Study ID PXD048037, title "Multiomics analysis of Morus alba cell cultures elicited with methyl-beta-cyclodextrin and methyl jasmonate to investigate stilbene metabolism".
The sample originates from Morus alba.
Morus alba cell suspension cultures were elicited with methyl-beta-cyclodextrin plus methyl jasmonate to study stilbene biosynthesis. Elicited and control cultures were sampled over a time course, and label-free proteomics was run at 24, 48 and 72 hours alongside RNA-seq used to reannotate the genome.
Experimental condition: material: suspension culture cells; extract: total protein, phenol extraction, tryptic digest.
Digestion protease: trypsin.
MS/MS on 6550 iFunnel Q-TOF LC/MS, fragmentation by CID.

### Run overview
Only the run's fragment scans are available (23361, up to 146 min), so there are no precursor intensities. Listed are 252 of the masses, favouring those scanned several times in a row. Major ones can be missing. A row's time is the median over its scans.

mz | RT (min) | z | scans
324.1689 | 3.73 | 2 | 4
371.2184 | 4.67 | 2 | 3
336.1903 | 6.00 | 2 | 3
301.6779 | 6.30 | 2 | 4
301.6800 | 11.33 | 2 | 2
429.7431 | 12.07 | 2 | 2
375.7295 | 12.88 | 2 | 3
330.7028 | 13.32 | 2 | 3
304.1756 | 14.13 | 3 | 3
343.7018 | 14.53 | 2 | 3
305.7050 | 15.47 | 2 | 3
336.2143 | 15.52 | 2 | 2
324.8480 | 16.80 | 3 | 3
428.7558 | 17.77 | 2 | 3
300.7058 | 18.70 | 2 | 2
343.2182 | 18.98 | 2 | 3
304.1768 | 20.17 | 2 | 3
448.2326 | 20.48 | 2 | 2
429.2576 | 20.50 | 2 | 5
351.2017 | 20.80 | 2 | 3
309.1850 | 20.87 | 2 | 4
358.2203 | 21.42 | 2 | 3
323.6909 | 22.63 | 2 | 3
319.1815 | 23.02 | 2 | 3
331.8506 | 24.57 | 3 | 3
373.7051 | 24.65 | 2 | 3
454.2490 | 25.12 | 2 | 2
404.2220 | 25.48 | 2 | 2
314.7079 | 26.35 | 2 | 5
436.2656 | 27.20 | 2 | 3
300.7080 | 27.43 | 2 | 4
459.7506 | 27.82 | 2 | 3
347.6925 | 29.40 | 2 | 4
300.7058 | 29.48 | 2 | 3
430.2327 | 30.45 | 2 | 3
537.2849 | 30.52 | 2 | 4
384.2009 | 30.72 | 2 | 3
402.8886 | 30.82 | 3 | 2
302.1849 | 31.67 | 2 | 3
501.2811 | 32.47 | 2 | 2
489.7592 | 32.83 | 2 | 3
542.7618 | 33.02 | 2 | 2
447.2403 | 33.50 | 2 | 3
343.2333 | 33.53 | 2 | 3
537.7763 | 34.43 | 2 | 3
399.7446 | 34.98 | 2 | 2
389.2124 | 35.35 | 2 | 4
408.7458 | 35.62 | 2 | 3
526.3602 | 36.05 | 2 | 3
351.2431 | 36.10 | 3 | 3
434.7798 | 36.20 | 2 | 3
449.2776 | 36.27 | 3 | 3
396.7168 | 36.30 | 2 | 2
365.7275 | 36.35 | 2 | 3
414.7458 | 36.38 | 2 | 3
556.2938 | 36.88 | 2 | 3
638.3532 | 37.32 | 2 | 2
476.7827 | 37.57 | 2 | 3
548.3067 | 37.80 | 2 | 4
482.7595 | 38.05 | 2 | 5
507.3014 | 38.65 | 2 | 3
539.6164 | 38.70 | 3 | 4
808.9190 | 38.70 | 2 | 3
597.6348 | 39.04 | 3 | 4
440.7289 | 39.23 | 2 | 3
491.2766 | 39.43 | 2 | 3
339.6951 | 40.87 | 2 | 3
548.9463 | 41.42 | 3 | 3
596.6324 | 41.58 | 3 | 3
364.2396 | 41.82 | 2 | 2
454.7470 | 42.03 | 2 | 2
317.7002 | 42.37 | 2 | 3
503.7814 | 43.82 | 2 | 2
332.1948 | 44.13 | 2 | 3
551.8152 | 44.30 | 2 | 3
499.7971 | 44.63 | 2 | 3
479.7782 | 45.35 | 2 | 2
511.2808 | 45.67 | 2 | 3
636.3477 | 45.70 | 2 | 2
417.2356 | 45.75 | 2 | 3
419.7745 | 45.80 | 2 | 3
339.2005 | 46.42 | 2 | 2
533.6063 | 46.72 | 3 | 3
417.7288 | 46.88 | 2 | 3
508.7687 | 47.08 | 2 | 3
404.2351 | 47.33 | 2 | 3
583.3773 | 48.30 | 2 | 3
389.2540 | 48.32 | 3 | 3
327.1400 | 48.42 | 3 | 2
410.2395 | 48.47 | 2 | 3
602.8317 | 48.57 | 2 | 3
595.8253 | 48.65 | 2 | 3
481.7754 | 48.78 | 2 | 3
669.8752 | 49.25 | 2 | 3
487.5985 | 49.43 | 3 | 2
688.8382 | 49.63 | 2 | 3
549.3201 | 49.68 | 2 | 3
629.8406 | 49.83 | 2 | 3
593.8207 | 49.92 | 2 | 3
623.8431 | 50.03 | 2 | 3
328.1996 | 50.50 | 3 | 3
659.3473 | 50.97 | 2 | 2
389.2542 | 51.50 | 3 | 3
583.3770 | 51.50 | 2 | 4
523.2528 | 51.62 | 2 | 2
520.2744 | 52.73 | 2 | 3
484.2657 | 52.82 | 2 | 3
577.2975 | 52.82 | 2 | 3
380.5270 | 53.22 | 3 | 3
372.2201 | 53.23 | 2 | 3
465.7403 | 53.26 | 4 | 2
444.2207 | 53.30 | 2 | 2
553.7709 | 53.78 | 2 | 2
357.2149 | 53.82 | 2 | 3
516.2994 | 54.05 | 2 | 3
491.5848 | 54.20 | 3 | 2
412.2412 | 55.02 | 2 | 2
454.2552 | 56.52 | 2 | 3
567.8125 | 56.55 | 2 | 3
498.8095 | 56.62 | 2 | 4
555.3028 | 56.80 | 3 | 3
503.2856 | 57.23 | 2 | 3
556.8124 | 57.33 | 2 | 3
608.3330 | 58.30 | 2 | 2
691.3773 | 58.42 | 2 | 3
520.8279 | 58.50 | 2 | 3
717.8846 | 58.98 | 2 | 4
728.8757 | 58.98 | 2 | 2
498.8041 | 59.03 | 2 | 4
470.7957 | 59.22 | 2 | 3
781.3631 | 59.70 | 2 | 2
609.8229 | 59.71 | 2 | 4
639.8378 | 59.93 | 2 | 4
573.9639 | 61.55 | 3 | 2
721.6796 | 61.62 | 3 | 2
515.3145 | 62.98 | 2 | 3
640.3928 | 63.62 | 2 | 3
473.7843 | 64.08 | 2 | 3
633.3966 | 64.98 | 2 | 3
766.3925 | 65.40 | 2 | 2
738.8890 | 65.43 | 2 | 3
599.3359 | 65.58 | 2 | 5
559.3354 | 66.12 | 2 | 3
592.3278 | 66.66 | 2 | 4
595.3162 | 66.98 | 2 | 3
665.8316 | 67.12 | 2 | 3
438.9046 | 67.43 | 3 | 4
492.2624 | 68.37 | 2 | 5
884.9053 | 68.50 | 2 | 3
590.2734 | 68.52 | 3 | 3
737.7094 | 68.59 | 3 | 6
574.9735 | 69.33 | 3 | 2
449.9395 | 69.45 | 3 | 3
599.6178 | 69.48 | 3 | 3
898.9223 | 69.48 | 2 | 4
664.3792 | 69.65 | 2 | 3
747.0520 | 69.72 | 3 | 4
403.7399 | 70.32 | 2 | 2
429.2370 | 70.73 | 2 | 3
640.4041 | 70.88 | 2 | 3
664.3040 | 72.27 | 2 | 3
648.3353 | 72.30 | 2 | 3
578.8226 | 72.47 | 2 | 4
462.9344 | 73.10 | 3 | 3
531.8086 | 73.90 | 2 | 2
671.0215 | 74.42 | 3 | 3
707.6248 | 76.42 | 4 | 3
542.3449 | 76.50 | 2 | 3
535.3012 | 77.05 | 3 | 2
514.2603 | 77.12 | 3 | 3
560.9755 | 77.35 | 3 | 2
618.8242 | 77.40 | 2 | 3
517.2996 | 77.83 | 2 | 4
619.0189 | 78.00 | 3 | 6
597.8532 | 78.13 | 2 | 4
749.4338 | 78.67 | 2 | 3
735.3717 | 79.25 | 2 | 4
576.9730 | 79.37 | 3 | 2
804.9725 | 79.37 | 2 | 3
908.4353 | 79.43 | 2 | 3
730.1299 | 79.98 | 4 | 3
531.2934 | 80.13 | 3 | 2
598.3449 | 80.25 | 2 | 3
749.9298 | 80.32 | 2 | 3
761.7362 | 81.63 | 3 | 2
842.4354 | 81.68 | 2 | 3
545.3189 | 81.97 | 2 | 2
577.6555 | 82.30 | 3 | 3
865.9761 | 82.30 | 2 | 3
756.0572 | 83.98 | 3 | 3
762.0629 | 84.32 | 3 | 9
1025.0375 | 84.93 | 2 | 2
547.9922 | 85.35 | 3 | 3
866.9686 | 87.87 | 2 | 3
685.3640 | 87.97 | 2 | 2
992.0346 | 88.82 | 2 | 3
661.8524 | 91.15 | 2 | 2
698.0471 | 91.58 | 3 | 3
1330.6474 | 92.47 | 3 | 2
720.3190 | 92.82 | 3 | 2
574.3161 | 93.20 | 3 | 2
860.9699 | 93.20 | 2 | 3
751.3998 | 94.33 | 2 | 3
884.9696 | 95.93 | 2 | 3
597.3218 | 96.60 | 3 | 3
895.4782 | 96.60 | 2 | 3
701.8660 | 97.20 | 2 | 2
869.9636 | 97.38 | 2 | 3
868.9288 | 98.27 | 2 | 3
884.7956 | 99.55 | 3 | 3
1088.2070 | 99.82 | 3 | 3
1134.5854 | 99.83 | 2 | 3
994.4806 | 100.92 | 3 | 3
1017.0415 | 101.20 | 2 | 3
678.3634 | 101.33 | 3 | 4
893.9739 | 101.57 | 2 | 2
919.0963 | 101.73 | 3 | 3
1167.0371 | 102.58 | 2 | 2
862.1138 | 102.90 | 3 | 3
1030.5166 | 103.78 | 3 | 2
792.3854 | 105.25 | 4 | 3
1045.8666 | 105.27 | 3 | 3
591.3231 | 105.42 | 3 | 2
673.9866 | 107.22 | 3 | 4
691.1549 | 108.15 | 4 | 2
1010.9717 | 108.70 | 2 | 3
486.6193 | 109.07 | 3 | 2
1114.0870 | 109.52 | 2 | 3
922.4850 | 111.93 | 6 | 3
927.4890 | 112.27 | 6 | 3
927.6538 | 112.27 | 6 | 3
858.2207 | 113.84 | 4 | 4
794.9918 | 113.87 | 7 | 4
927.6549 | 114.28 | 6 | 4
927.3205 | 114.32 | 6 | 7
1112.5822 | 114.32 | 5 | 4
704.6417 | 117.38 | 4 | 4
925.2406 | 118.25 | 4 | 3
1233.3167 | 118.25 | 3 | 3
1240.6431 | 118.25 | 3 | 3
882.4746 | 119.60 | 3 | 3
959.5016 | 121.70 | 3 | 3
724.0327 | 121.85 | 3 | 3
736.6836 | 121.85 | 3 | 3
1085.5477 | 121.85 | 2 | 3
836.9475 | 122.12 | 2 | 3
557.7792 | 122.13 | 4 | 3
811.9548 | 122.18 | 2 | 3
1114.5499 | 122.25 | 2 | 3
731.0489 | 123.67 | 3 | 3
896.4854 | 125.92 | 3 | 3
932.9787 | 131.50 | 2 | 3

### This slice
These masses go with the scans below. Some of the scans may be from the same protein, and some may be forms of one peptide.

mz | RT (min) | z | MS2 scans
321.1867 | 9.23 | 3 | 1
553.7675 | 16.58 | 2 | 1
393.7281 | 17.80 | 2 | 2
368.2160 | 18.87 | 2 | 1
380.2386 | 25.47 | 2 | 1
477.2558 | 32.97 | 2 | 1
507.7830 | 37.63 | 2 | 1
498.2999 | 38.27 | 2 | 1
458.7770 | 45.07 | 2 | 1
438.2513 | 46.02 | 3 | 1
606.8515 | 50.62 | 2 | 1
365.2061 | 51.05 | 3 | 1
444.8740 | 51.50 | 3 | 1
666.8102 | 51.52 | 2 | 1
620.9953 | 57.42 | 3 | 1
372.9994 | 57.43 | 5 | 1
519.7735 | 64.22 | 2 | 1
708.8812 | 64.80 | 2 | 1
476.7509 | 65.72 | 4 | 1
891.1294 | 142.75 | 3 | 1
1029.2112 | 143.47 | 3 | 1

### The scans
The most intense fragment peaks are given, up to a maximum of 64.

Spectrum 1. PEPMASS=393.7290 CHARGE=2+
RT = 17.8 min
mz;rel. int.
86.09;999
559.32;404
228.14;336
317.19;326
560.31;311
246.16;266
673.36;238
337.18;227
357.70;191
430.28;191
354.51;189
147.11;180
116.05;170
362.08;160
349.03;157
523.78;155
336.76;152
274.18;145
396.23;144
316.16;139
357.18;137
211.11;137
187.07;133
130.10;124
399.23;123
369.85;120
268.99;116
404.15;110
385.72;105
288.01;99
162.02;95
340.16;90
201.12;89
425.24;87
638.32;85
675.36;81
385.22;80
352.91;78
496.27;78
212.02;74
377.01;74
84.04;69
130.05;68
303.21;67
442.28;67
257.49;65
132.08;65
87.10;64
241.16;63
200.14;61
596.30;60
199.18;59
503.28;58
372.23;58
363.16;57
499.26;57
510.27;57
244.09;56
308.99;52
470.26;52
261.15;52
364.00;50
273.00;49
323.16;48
Hits: {"LNEIAAR": 0.95}
Protein: NADP-dependent oxidoreductase domain-containing protein (L484_022319, W9QJ44, Morus notabilis)
Explained peaks:
  246.16 y(2)
  317.19 y(3)
  430.28 y(4)
  559.32 y(5)
  673.36 y(6)
  337.18 y(6) 2+
  228.14 b(2)
  357.18 b(3)
  470.26 b(4)
  211.11 b(2)-NH3
  200.14 a(2)
  385.22 p-NH3 2+
  244.09 internal NE
  84.04 Imm-E-H2O
  86.09 Imm-L/I
  87.10 Imm-L/I isotope

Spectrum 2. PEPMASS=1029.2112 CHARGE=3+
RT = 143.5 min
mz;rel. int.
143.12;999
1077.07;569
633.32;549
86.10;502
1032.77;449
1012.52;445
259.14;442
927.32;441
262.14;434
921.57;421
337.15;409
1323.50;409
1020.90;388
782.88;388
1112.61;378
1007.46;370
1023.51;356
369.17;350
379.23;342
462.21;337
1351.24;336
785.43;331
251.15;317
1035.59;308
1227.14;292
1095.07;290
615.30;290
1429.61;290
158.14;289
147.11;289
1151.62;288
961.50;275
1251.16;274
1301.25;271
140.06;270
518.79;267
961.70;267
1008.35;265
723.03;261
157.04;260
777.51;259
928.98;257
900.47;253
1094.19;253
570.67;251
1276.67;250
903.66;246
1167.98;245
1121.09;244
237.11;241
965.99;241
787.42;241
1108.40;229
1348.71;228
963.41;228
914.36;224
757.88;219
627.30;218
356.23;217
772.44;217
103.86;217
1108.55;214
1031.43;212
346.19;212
Hits: {"GISEFVVMAADTEPLEILLHLPLLAEDK plus a sodium ion in place of a proton (+21.982 Da), site not determined": 0.40}
Protein: NHP2-like protein 1 (L484_020742, W9QUF8, Morus notabilis), if the peptide is right
Explained peaks:
  147.11 y(1)
  262.14 y(2)
  462.21 y(4)
  785.43 y(7)
  1035.59 y(9)
  1227.14 y(22) 2+
  1276.67 y(23) 2+
  633.32 b(6)
  369.17 b(4)-H2O
  615.30 b(6)-H2O
  143.12 a(2)
  1023.51 p-NH3 3+
  86.10 Imm-L/I

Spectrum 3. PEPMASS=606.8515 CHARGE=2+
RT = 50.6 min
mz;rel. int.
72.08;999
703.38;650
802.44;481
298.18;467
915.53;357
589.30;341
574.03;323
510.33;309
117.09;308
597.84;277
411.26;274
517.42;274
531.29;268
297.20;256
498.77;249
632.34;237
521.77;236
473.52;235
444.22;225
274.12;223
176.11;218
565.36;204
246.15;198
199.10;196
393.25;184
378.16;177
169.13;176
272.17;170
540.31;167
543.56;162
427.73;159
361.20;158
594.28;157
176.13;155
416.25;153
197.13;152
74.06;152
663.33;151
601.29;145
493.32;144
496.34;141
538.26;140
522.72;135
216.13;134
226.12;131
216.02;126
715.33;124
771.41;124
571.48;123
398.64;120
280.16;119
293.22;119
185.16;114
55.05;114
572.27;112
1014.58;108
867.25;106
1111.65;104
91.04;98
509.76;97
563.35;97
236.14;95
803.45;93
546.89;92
Hits: {"TPVLVATDVAAR": 0.99}
Protein: Shaggy-related protein kinase epsilon (L484_020526, W9SBA1, Morus notabilis)
Explained peaks:
  246.15 y(2)
  531.29 y(5)
  632.34 y(6)
  703.38 y(7)
  802.44 y(8)
  915.53 y(9)
  1014.58 y(10)
  1111.65 y(11)
  298.18 b(3)
  411.26 b(4)
  510.33 b(5)
  280.16 b(3)-H2O
  393.25 b(4)-H2O
  563.35 b(6)-H2O
  74.06 a(1)
  597.84 p-H2O 2+
  197.13 internal PV
  72.08 Imm-V

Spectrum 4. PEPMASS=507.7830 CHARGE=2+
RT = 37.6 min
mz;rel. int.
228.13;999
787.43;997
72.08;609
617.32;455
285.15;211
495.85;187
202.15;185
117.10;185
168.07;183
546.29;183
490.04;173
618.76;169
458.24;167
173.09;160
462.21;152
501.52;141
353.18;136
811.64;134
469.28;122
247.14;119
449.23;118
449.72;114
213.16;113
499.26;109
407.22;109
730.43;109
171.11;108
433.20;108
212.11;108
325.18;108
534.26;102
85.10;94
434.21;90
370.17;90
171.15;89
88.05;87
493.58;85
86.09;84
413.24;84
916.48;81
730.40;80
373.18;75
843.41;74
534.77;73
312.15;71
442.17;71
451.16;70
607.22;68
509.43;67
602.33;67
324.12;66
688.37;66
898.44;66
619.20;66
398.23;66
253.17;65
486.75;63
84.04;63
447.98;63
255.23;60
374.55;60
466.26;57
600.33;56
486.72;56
Hits: {"VQGIALEER": 0.99}
Protein: HTH La-type RNA-binding domain-containing protein (L484_026632, W9SCU2, Morus notabilis)
Explained peaks:
  433.20 y(3)
  546.29 y(4)
  617.32 y(5)
  730.40 y(6)
  787.43 y(7)
  458.24 y(8) 2+
  228.13 b(2)
  285.15 b(3)
  398.23 b(4)
  469.28 b(5)
  898.44 y(8)-NH3
  449.23 y(8)-H2O 2+
  449.72 y(8)-NH3 2+
  499.26 p-NH3 2+
  171.11 internal GI
  72.08 Imm-V
  84.04 Imm-E-H2O
  86.09 Imm-L/I

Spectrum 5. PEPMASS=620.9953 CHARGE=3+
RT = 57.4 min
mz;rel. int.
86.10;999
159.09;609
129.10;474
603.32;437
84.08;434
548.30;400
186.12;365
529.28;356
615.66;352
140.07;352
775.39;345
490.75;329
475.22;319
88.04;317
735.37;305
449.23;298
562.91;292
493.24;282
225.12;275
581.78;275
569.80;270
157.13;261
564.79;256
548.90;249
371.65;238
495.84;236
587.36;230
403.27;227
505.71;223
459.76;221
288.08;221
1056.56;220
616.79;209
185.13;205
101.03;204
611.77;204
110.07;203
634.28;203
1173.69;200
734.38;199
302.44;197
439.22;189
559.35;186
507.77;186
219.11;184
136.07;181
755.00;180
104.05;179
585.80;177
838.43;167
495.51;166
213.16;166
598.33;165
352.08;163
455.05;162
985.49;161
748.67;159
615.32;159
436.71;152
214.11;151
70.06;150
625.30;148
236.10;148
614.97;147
Hits: {"KGC[+57.0215]TPSQLALAWVHHR": 0.99}
Protein: NADP-dependent oxidoreductase domain-containing protein (L484_022319, W9QJ44, Morus notabilis)
Explained peaks:
  449.23 y(3)
  225.12 y(3) 2+
  548.30 y(4)
  734.38 y(5)
  459.76 y(7) 2+
  838.43 y(14) 2+
  186.12 b(2)
  436.71 b(8) 2+
  1056.56 b(10)
  775.39 b(14) 2+
  615.32 p-NH3 3+
  70.06 Imm-P
  84.08 Imm-K-NH3
  86.10 Imm-L/I
  110.07 Imm-H
  159.09 Imm-W

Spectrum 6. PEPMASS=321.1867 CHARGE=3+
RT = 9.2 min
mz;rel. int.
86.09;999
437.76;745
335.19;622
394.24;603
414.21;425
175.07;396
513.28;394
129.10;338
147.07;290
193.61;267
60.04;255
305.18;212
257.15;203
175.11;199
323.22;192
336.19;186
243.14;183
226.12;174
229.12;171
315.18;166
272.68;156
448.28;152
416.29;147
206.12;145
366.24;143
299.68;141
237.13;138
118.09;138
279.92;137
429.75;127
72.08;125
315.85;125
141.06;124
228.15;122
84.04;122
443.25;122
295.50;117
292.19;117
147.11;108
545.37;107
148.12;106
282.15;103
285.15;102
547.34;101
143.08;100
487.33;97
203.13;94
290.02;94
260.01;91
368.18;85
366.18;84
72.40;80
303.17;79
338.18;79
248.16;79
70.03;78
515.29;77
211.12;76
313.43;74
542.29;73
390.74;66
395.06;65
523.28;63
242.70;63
Hits: {"SSGSVGAIKR": 0.70, "ARGEVISTK with an M+1 precursor": 0.05}
Protein: GBF-interacting protein 1 N-terminal domain-containing protein (L484_013447, W9QL32, Morus notabilis), if the peptide is right
Explained peaks under the best match:
  416.29 y(3)
  487.33 y(4)
  272.68 y(5) 2+
  394.24 y(8) 2+
  437.76 y(9) 2+
  175.07 b(2)
  60.04 a(1)
  147.07 a(2)
  315.18 p-H2O 3+
  72.08 Imm-V
  86.09 Imm-L/I

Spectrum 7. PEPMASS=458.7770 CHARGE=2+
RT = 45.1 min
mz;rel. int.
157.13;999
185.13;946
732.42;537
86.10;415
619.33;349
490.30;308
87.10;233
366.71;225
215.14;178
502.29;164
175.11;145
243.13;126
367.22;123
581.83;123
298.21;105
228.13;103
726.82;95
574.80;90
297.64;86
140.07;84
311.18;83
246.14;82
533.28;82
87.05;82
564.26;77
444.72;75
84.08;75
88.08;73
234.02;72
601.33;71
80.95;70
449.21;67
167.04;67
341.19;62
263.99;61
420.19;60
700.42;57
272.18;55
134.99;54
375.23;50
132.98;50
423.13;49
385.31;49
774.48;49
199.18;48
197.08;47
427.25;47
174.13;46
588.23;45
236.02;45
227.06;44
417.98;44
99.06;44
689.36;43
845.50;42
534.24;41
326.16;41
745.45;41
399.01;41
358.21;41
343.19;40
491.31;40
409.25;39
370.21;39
Hits: {"AILETTLR": 0.95}
Protein: Ubiquitin fusion degradation protein 1-like protein (L484_004482, W9QMV4, Morus notabilis)
Explained peaks:
  175.11 y(1)
  490.30 y(4)
  619.33 y(5)
  732.42 y(6)
  366.71 y(6) 2+
  845.50 y(7)
  185.13 b(2)
  298.21 b(3)
  427.25 b(4)
  601.33 y(5)-H2O
  358.21 y(6)-NH3 2+
  409.25 b(4)-H2O
  157.13 a(2)
  215.14 internal TL
  243.13 internal LE
  86.10 Imm-L/I

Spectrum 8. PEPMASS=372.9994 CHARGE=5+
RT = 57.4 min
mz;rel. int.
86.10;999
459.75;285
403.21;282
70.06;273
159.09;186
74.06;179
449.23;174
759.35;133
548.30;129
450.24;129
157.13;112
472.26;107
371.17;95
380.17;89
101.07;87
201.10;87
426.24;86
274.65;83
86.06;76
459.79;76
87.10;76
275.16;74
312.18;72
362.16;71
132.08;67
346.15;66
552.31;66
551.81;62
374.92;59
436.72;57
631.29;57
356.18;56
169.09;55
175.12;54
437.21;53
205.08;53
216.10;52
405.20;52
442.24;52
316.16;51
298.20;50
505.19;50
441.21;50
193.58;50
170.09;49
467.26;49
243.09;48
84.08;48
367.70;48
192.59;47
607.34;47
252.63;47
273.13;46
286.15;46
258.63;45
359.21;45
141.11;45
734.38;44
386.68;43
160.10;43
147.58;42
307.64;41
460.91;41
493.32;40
The same neutral mass as scan 5, at another charge and at about the same time. Shared peaks include scan 5's y(3), y(4), y(5) and y(7) 2+.
Hits: {"KGC[+57.0215]TPSQLALAWVHHR": 0.99}
Protein: NADP-dependent oxidoreductase domain-containing protein (L484_022319, W9QJ44, Morus notabilis)
Explained peaks:
  175.12 y(1)
  312.18 y(2)
  449.23 y(3)
  548.30 y(4)
  734.38 y(5)
  367.70 y(5) 2+
  403.21 y(6) 2+
  459.75 y(7) 2+
  472.26 y(12) 3+
  346.15 b(3)
  631.29 b(6)
  759.35 b(7)
  380.17 b(7) 2+
  436.72 b(8) 2+
  607.34 y(10)-NH3 2+
  307.64 b(6)-NH3 2+
  371.17 b(7)-H2O 2+
  216.10 internal SQ
  442.24 internal ALAW
  70.06 Imm-P
  74.06 Imm-T
  86.10 Imm-L/I
  101.07 Imm-Q
  159.09 Imm-W
  87.10 Imm-L/I isotope

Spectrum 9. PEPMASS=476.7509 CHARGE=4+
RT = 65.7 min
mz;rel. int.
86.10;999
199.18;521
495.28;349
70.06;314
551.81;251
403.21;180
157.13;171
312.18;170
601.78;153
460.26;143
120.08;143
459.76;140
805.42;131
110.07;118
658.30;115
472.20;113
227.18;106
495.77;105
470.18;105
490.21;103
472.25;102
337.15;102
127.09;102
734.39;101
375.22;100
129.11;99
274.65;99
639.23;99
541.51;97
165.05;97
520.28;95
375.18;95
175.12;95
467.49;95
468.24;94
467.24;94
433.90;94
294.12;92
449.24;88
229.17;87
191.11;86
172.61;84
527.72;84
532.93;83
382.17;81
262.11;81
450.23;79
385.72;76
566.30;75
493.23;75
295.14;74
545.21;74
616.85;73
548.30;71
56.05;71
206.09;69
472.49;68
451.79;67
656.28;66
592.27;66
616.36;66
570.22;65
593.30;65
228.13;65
Against scan 5, this peptide measures about 43.01 Da heavier. Shared peaks include scan 5's y(3), y(4), y(5) and y(7) 2+.
Hits: {"K[+43.0058]GC[+57.0215]TPSQLALAWVHHR": 0.75, "[+43.0058]-KGC[+57.0215]TPSQLALAWVHHR": 0.15}
Protein: NADP-dependent oxidoreductase domain-containing protein (L484_022319, W9QJ44, Morus notabilis)
Explained peaks under the best match:
  175.12 y(1)
  312.18 y(2)
  449.24 y(3)
  548.30 y(4)
  274.65 y(4) 2+
  734.39 y(5)
  805.42 y(6)
  403.21 y(6) 2+
  459.76 y(7) 2+
  495.28 y(8) 2+
  551.81 y(9) 2+
  490.21 b(4)
  472.20 b(4)-H2O
  656.28 b(6)-H2O
  472.25 p-H2O 4+
  472.49 p-NH3 4+
  70.06 Imm-P
  86.10 Imm-L/I
  110.07 Imm-H
  460.26 y(7) 2+ isotope

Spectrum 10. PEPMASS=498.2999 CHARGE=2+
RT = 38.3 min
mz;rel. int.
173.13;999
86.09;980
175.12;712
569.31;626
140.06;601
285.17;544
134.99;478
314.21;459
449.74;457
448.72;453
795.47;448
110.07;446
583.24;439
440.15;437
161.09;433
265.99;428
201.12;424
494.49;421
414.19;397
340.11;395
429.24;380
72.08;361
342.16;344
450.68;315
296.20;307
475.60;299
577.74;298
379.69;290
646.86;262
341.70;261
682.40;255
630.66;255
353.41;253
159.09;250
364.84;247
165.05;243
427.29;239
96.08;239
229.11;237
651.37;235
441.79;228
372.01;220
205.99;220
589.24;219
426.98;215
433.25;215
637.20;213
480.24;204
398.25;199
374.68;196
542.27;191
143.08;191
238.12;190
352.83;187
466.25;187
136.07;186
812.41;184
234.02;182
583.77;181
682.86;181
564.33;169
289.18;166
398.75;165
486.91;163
Hits: {"SLLLHSVAR": 0.90}
Protein: Uncharacterized protein (L484_005568, W9R3Q9, Morus notabilis)
Explained peaks:
  175.12 y(1)
  569.31 y(5)
  285.17 y(5) 2+
  682.40 y(6)
  341.70 y(6) 2+
  795.47 y(7)
  398.25 y(7) 2+
  201.12 b(2)
  314.21 b(3)
  427.29 b(4)
  651.37 b(6)
  296.20 b(3)-H2O
  173.13 a(2)
  72.08 Imm-V
  86.09 Imm-L/I
  110.07 Imm-H

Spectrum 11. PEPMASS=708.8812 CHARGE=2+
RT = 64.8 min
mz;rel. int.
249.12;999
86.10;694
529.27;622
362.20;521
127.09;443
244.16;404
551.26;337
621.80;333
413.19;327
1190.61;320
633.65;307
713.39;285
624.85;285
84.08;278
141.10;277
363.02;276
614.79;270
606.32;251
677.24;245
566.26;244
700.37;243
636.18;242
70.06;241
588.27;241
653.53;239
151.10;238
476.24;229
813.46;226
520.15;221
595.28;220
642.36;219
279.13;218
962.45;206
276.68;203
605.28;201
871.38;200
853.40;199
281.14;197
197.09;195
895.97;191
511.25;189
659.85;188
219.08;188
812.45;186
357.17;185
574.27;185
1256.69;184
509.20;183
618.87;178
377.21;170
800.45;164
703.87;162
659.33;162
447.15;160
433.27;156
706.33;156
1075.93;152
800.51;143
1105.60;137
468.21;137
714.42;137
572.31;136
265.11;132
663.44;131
Hits: {"TFLNEVAIEPQR": 0.99}
Protein: FHA domain-containing protein DDL (L484_017800, W9QXP5, Morus notabilis)
Explained peaks:
  529.27 y(4)
  642.36 y(5)
  713.39 y(6)
  812.45 y(7)
  249.12 b(2)
  362.20 b(3)
  476.24 b(4)
  605.28 b(5)
  511.25 y(4)-H2O
  588.27 b(5)-NH3
  357.17 internal LNE
  70.06 Imm-P
  86.10 Imm-L/I

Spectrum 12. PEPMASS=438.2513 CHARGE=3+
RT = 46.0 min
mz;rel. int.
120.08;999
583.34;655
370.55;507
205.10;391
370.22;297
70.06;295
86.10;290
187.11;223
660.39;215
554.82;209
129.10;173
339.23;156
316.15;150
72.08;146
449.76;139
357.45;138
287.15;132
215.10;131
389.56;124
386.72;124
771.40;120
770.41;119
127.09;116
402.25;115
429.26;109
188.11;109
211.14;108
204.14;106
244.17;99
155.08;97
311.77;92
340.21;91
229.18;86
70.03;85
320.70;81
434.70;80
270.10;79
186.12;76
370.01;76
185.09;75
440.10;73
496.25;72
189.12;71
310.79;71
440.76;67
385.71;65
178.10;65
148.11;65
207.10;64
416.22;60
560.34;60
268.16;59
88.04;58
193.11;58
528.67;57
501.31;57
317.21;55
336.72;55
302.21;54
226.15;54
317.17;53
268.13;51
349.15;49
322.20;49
Hits: {"FGPIKPDGVQVR": 0.99}
Protein: Putative G3BP-like protein (L484_021031, W9QR06, Morus notabilis)
Explained peaks:
  402.25 y(3)
  501.31 y(4)
  770.41 y(7)
  385.71 y(7) 2+
  449.76 y(8) 2+
  554.82 y(10) 2+
  370.22 y(10) 3+
  583.34 y(11) 2+
  205.10 b(2)
  320.70 b(6) 2+
  193.11 y(3)-NH3 2+
  440.76 y(8)-H2O 2+
  70.06 Imm-P
  72.08 Imm-V
  86.10 Imm-L/I
  88.04 Imm-D
  120.08 Imm-F

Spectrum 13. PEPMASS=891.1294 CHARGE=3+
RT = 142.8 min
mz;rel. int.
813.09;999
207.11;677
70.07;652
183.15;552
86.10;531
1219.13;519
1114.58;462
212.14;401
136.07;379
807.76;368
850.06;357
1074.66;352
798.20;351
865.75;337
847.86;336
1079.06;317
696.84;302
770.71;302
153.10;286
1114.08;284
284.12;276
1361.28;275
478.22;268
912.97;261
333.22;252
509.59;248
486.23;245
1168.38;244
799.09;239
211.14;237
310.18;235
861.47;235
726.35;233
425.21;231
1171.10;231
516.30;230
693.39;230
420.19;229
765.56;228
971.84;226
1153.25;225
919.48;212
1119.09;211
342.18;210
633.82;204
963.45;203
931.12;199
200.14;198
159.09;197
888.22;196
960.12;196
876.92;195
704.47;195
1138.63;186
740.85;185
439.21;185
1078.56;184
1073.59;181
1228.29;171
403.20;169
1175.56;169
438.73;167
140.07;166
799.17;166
Hits: no confident match

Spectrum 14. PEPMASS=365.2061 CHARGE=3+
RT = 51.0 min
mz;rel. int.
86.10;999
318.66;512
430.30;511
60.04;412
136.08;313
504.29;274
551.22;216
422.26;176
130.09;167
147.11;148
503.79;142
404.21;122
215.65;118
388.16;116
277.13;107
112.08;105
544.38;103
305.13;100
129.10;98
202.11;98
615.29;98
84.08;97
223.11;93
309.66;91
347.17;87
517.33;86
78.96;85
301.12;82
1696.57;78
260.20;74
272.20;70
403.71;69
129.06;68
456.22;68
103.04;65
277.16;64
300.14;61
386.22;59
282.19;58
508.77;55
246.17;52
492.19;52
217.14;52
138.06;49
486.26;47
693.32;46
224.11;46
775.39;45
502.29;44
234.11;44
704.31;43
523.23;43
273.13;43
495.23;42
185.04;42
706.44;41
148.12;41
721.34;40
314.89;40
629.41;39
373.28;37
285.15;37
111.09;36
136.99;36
Hits: {"SYHYIGLLK": 0.99}
Protein: Eukaryotic translation initiation factor 3 subunit J (L484_007913, W9R339, Morus notabilis)
Explained peaks:
  147.11 y(1)
  260.20 y(2)
  373.28 y(3)
  430.30 y(4)
  215.65 y(4) 2+
  272.20 y(5) 2+
  706.44 y(6)
  422.26 y(7) 2+
  503.79 y(8) 2+
  388.16 b(3)
  551.22 b(4)
  721.34 b(6)
  130.09 y(1)-NH3
  60.04 a(1)
  223.11 a(2)
  523.23 a(4)
  84.08 Imm-K-NH3
  86.10 Imm-L/I
  136.08 Imm-Y

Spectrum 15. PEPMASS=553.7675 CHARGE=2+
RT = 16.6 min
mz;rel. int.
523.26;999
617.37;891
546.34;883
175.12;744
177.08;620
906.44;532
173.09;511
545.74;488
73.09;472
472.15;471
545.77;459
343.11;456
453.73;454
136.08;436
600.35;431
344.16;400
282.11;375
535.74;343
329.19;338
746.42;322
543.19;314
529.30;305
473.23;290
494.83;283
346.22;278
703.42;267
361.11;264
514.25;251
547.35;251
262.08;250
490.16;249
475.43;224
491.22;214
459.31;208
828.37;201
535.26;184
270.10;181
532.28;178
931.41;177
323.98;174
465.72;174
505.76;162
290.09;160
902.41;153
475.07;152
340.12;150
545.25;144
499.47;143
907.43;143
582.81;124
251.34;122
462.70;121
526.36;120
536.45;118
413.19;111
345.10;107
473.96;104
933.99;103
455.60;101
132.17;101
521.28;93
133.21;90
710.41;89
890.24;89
Hits: {"EAC[+57.0215]EASLK[+43.0058]R": 0.90}
Protein: NADP-dependent oxidoreductase domain-containing protein (L484_022319, W9QJ44, Morus notabilis)
Explained peaks:
  175.12 y(1)
  346.22 y(2)
  459.31 y(3)
  546.34 y(4)
  617.37 y(5)
  746.42 y(6)
  906.44 y(7)
  453.73 y(7) 2+
  361.11 b(3)
  490.16 b(4)
  329.19 y(2)-NH3
  529.30 y(4)-NH3
  600.35 y(5)-NH3
  343.11 b(3)-H2O
  472.15 b(4)-H2O
  543.19 b(5)-H2O
  173.09 a(2)
  545.25 p-NH3 2+

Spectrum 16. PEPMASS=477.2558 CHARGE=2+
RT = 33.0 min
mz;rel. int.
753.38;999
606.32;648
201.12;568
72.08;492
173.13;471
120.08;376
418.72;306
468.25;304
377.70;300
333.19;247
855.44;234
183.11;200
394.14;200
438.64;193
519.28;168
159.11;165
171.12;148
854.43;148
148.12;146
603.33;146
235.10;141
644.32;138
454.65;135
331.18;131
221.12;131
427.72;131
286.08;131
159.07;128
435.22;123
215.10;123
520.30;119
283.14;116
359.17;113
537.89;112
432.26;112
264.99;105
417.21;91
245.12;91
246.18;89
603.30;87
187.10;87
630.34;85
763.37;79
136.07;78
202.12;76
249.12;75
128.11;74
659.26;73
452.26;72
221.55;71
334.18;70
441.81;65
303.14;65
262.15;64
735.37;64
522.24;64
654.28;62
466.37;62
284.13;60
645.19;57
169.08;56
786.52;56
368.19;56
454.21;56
Hits: {"VTFSSVASR": 0.99}
Protein: GBF-interacting protein 1 N-terminal domain-containing protein (L484_013447, W9QL32, Morus notabilis)
Explained peaks:
  262.15 y(2)
  333.19 y(3)
  432.26 y(4)
  519.28 y(5)
  606.32 y(6)
  753.38 y(7)
  854.43 y(8)
  427.72 y(8) 2+
  201.12 b(2)
  435.22 b(4)
  522.24 b(5)
  245.12 y(2)-NH3
  735.37 y(7)-H2O
  368.19 y(7)-H2O 2+
  418.72 y(8)-H2O 2+
  183.11 b(2)-H2O
  417.21 b(4)-H2O
  603.30 b(6)-H2O
  173.13 a(2)
  468.25 p-H2O 2+
  159.07 internal AS
  187.10 internal SV
  72.08 Imm-V
  120.08 Imm-F

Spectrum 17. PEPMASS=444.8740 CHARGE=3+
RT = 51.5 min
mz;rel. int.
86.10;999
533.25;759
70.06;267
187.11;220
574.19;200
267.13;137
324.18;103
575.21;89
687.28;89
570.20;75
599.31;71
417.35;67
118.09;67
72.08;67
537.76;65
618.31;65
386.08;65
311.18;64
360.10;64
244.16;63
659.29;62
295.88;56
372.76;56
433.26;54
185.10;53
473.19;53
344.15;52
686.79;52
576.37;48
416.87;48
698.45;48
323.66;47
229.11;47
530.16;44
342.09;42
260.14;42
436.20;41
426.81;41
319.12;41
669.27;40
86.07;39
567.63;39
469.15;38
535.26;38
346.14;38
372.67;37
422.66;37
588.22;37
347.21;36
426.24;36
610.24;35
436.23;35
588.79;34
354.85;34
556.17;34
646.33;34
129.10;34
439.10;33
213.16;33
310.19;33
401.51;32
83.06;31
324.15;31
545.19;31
Hits: {"DVEDDIIPTC[+57.0215]R": 0.95}
Protein: NADP-dependent oxidoreductase domain-containing protein (L484_022319, W9QJ44, Morus notabilis)
Explained peaks:
  436.20 y(3)
  533.25 y(4)
  267.13 y(4) 2+
  646.33 y(5)
  323.66 y(5) 2+
  344.15 b(3)
  574.19 b(5)
  687.28 b(6)
  669.27 b(6)-H2O
  187.11 a(2)
  342.09 internal EDD-H2O
  360.10 internal EDD
  70.06 Imm-P
  72.08 Imm-V
  86.10 Imm-L/I

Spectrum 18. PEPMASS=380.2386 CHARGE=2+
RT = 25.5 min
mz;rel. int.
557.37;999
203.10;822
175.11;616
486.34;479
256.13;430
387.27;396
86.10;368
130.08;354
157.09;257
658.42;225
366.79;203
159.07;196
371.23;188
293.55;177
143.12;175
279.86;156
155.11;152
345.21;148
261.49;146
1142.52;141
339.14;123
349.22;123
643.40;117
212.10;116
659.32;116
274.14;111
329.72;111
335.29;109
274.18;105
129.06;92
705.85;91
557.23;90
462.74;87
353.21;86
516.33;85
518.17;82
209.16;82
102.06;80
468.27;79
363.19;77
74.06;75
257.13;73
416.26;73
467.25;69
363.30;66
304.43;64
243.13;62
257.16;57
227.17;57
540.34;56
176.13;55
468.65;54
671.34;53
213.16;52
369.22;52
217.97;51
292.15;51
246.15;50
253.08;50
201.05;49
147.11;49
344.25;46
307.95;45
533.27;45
Hits: {"TTAVLVR": 0.95}
Protein: Probable bifunctional methylthioribulose-1-phosphate dehydratase/enolase-phosphatase E1 (L484_011320, W9R946, Morus notabilis)
Explained peaks:
  387.27 y(3)
  486.34 y(4)
  557.37 y(5)
  658.42 y(6)
  329.72 y(6) 2+
  203.10 b(2)
  274.14 b(3)
  257.16 y(2)-NH3
  256.13 b(3)-H2O
  74.06 a(1)
  175.11 a(2)
  371.23 p-H2O 2+
  86.10 Imm-L/I

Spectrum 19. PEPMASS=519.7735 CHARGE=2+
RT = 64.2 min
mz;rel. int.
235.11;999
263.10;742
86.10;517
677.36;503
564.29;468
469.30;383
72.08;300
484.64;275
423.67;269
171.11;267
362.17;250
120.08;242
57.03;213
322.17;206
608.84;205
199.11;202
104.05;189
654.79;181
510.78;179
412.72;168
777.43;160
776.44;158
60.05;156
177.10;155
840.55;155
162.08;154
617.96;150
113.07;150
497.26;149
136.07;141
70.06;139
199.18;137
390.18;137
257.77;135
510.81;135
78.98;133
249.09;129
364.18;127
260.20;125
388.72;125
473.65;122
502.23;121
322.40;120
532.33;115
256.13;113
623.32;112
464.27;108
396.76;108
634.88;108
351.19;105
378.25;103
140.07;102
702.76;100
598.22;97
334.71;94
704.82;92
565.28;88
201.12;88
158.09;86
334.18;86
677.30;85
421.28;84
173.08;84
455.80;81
Hits: {"DFVLNQFR": 0.80}
Protein: Shaggy-related protein kinase epsilon (L484_020526, W9SBA1, Morus notabilis), if the peptide is right
Explained peaks:
  564.29 y(4)
  677.36 y(5)
  776.44 y(6)
  388.72 y(6) 2+
  263.10 b(2)
  362.17 b(3)
  158.09 y(1)-NH3
  235.11 a(2)
  334.18 a(3)
  510.78 p-H2O 2+
  390.18 internal NQF
  86.10 Imm-L/I
  120.08 Imm-F

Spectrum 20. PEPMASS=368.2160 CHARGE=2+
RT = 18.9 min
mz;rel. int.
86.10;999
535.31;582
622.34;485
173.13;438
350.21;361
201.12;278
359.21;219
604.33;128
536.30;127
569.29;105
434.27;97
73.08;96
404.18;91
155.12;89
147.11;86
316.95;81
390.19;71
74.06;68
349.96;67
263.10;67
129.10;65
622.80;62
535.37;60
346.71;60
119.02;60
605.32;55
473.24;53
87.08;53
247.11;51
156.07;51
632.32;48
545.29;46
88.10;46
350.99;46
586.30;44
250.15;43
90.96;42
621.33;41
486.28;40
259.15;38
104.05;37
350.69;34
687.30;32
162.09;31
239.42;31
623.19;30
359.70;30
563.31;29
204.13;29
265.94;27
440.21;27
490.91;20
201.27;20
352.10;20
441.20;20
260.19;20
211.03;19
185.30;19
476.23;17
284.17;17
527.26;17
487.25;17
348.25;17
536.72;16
Hits: {"LSTSSLK": 0.40}
Protein: Eukaryotic translation initiation factor 3 subunit J (L484_007913, W9R339, Morus notabilis), if the peptide is right
Explained peaks:
  147.11 y(1)
  260.19 y(2)
  434.27 y(4)
  535.31 y(5)
  622.34 y(6)
  201.12 b(2)
  476.23 b(5)
  259.15 y(5)-H2O 2+
  604.33 y(6)-H2O
  605.32 y(6)-NH3
  173.13 a(2)
  359.21 p-H2O 2+
  359.70 p-NH3 2+
  74.06 Imm-T
  86.10 Imm-L/I

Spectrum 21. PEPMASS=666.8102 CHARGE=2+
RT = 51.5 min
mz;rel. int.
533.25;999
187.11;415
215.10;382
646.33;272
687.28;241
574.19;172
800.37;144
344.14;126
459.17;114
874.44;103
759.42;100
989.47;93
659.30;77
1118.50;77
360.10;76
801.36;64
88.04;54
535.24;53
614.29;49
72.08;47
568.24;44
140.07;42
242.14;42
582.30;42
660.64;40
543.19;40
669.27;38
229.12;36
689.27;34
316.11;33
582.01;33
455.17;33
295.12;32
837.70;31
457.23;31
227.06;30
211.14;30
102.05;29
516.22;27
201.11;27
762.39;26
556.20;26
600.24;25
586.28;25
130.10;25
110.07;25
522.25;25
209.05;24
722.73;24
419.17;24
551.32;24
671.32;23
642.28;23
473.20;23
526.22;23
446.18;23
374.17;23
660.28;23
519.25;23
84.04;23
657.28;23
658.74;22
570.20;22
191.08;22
The same neutral mass as scan 17, at another charge and at about the same time. Recurring here: scan 17's b(3), b(5), b(6), y(4) and y(5).
Hits: {"DVEDDIIPTC[+57.0215]R": 0.99}
Protein: NADP-dependent oxidoreductase domain-containing protein (L484_022319, W9QJ44, Morus notabilis)
Explained peaks:
  533.25 y(4)
  646.33 y(5)
  759.42 y(6)
  874.44 y(7)
  989.47 y(8)
  1118.50 y(9)
  215.10 b(2)
  344.14 b(3)
  459.17 b(4)
  574.19 b(5)
  687.28 b(6)
  800.37 b(7)
  419.17 y(3)-NH3
  516.22 y(4)-NH3
  669.27 b(6)-H2O
  88.04 a(1)
  187.11 a(2)
  229.12 internal VE
  360.10 internal EDD
  457.23 internal DDII
  72.08 Imm-V
  102.05 Imm-E

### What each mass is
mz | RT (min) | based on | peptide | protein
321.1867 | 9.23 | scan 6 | SSGSVGAIKR (uncertain) | GBF-interacting protein 1 N-terminal domain-containing protein (W9QL32), if the peptide is right
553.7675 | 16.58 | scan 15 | EAC[+57.0215]EASLK[+43.0058]R | NADP-dependent oxidoreductase domain-containing protein (W9QJ44)
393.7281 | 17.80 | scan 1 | LNEIAAR | NADP-dependent oxidoreductase domain-containing protein (W9QJ44)
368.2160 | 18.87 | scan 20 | LSTSSLK (only a guess) | Eukaryotic translation initiation factor 3 subunit J (W9R339), if the peptide is right
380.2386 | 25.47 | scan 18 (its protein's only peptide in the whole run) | TTAVLVR | Probable bifunctional methylthioribulose-1-phosphate dehydratase/enolase-phosphatase E1 (W9R946) (rests on one peptide)
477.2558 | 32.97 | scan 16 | VTFSSVASR | GBF-interacting protein 1 N-terminal domain-containing protein (W9QL32)
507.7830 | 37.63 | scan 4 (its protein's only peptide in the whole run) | VQGIALEER | HTH La-type RNA-binding domain-containing protein (W9SCU2) (rests on one peptide)
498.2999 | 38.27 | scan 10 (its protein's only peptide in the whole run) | SLLLHSVAR | Uncharacterized protein (W9R3Q9) (rests on one peptide)
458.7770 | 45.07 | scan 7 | AILETTLR | Ubiquitin fusion degradation protein 1-like protein (W9QMV4)
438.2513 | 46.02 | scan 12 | FGPIKPDGVQVR | Putative G3BP-like protein (W9QR06)
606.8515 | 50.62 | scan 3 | TPVLVATDVAAR | Shaggy-related protein kinase epsilon (W9SBA1)
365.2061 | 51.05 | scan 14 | SYHYIGLLK | Eukaryotic translation initiation factor 3 subunit J (W9R339)
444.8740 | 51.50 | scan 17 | DVEDDIIPTC[+57.0215]R | NADP-dependent oxidoreductase domain-containing protein (W9QJ44)
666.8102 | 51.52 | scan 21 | DVEDDIIPTC[+57.0215]R | NADP-dependent oxidoreductase domain-containing protein (W9QJ44)
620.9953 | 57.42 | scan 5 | KGC[+57.0215]TPSQLALAWVHHR | NADP-dependent oxidoreductase domain-containing protein (W9QJ44)
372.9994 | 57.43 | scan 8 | KGC[+57.0215]TPSQLALAWVHHR | NADP-dependent oxidoreductase domain-containing protein (W9QJ44)
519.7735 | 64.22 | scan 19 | DFVLNQFR (uncertain) | Shaggy-related protein kinase epsilon (W9SBA1), if the peptide is right
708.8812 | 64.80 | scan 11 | TFLNEVAIEPQR | FHA domain-containing protein DDL (W9QXP5)
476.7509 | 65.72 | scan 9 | K[+43.0058]GC[+57.0215]TPSQLALAWVHHR (site uncertain) | NADP-dependent oxidoreductase domain-containing protein (W9QJ44)
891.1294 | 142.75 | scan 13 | unknown | -
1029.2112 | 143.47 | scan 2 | GISEFVVMAADTEPLEILLHLPLLAEDK + a sodium ion in place of a proton (+21.982 Da) (site open) (only a guess) | NHP2-like protein 1 (W9QUF8), if the peptide is right

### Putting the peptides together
- Scans 1, 5, 8, 9, 15, 17 and 21: 4 peptides of NADP-dependent oxidoreductase domain-containing protein (L484_022319, W9QJ44, Morus notabilis). These scans cover residues 111-119, 190-200 and 254-276 of its 344 residues.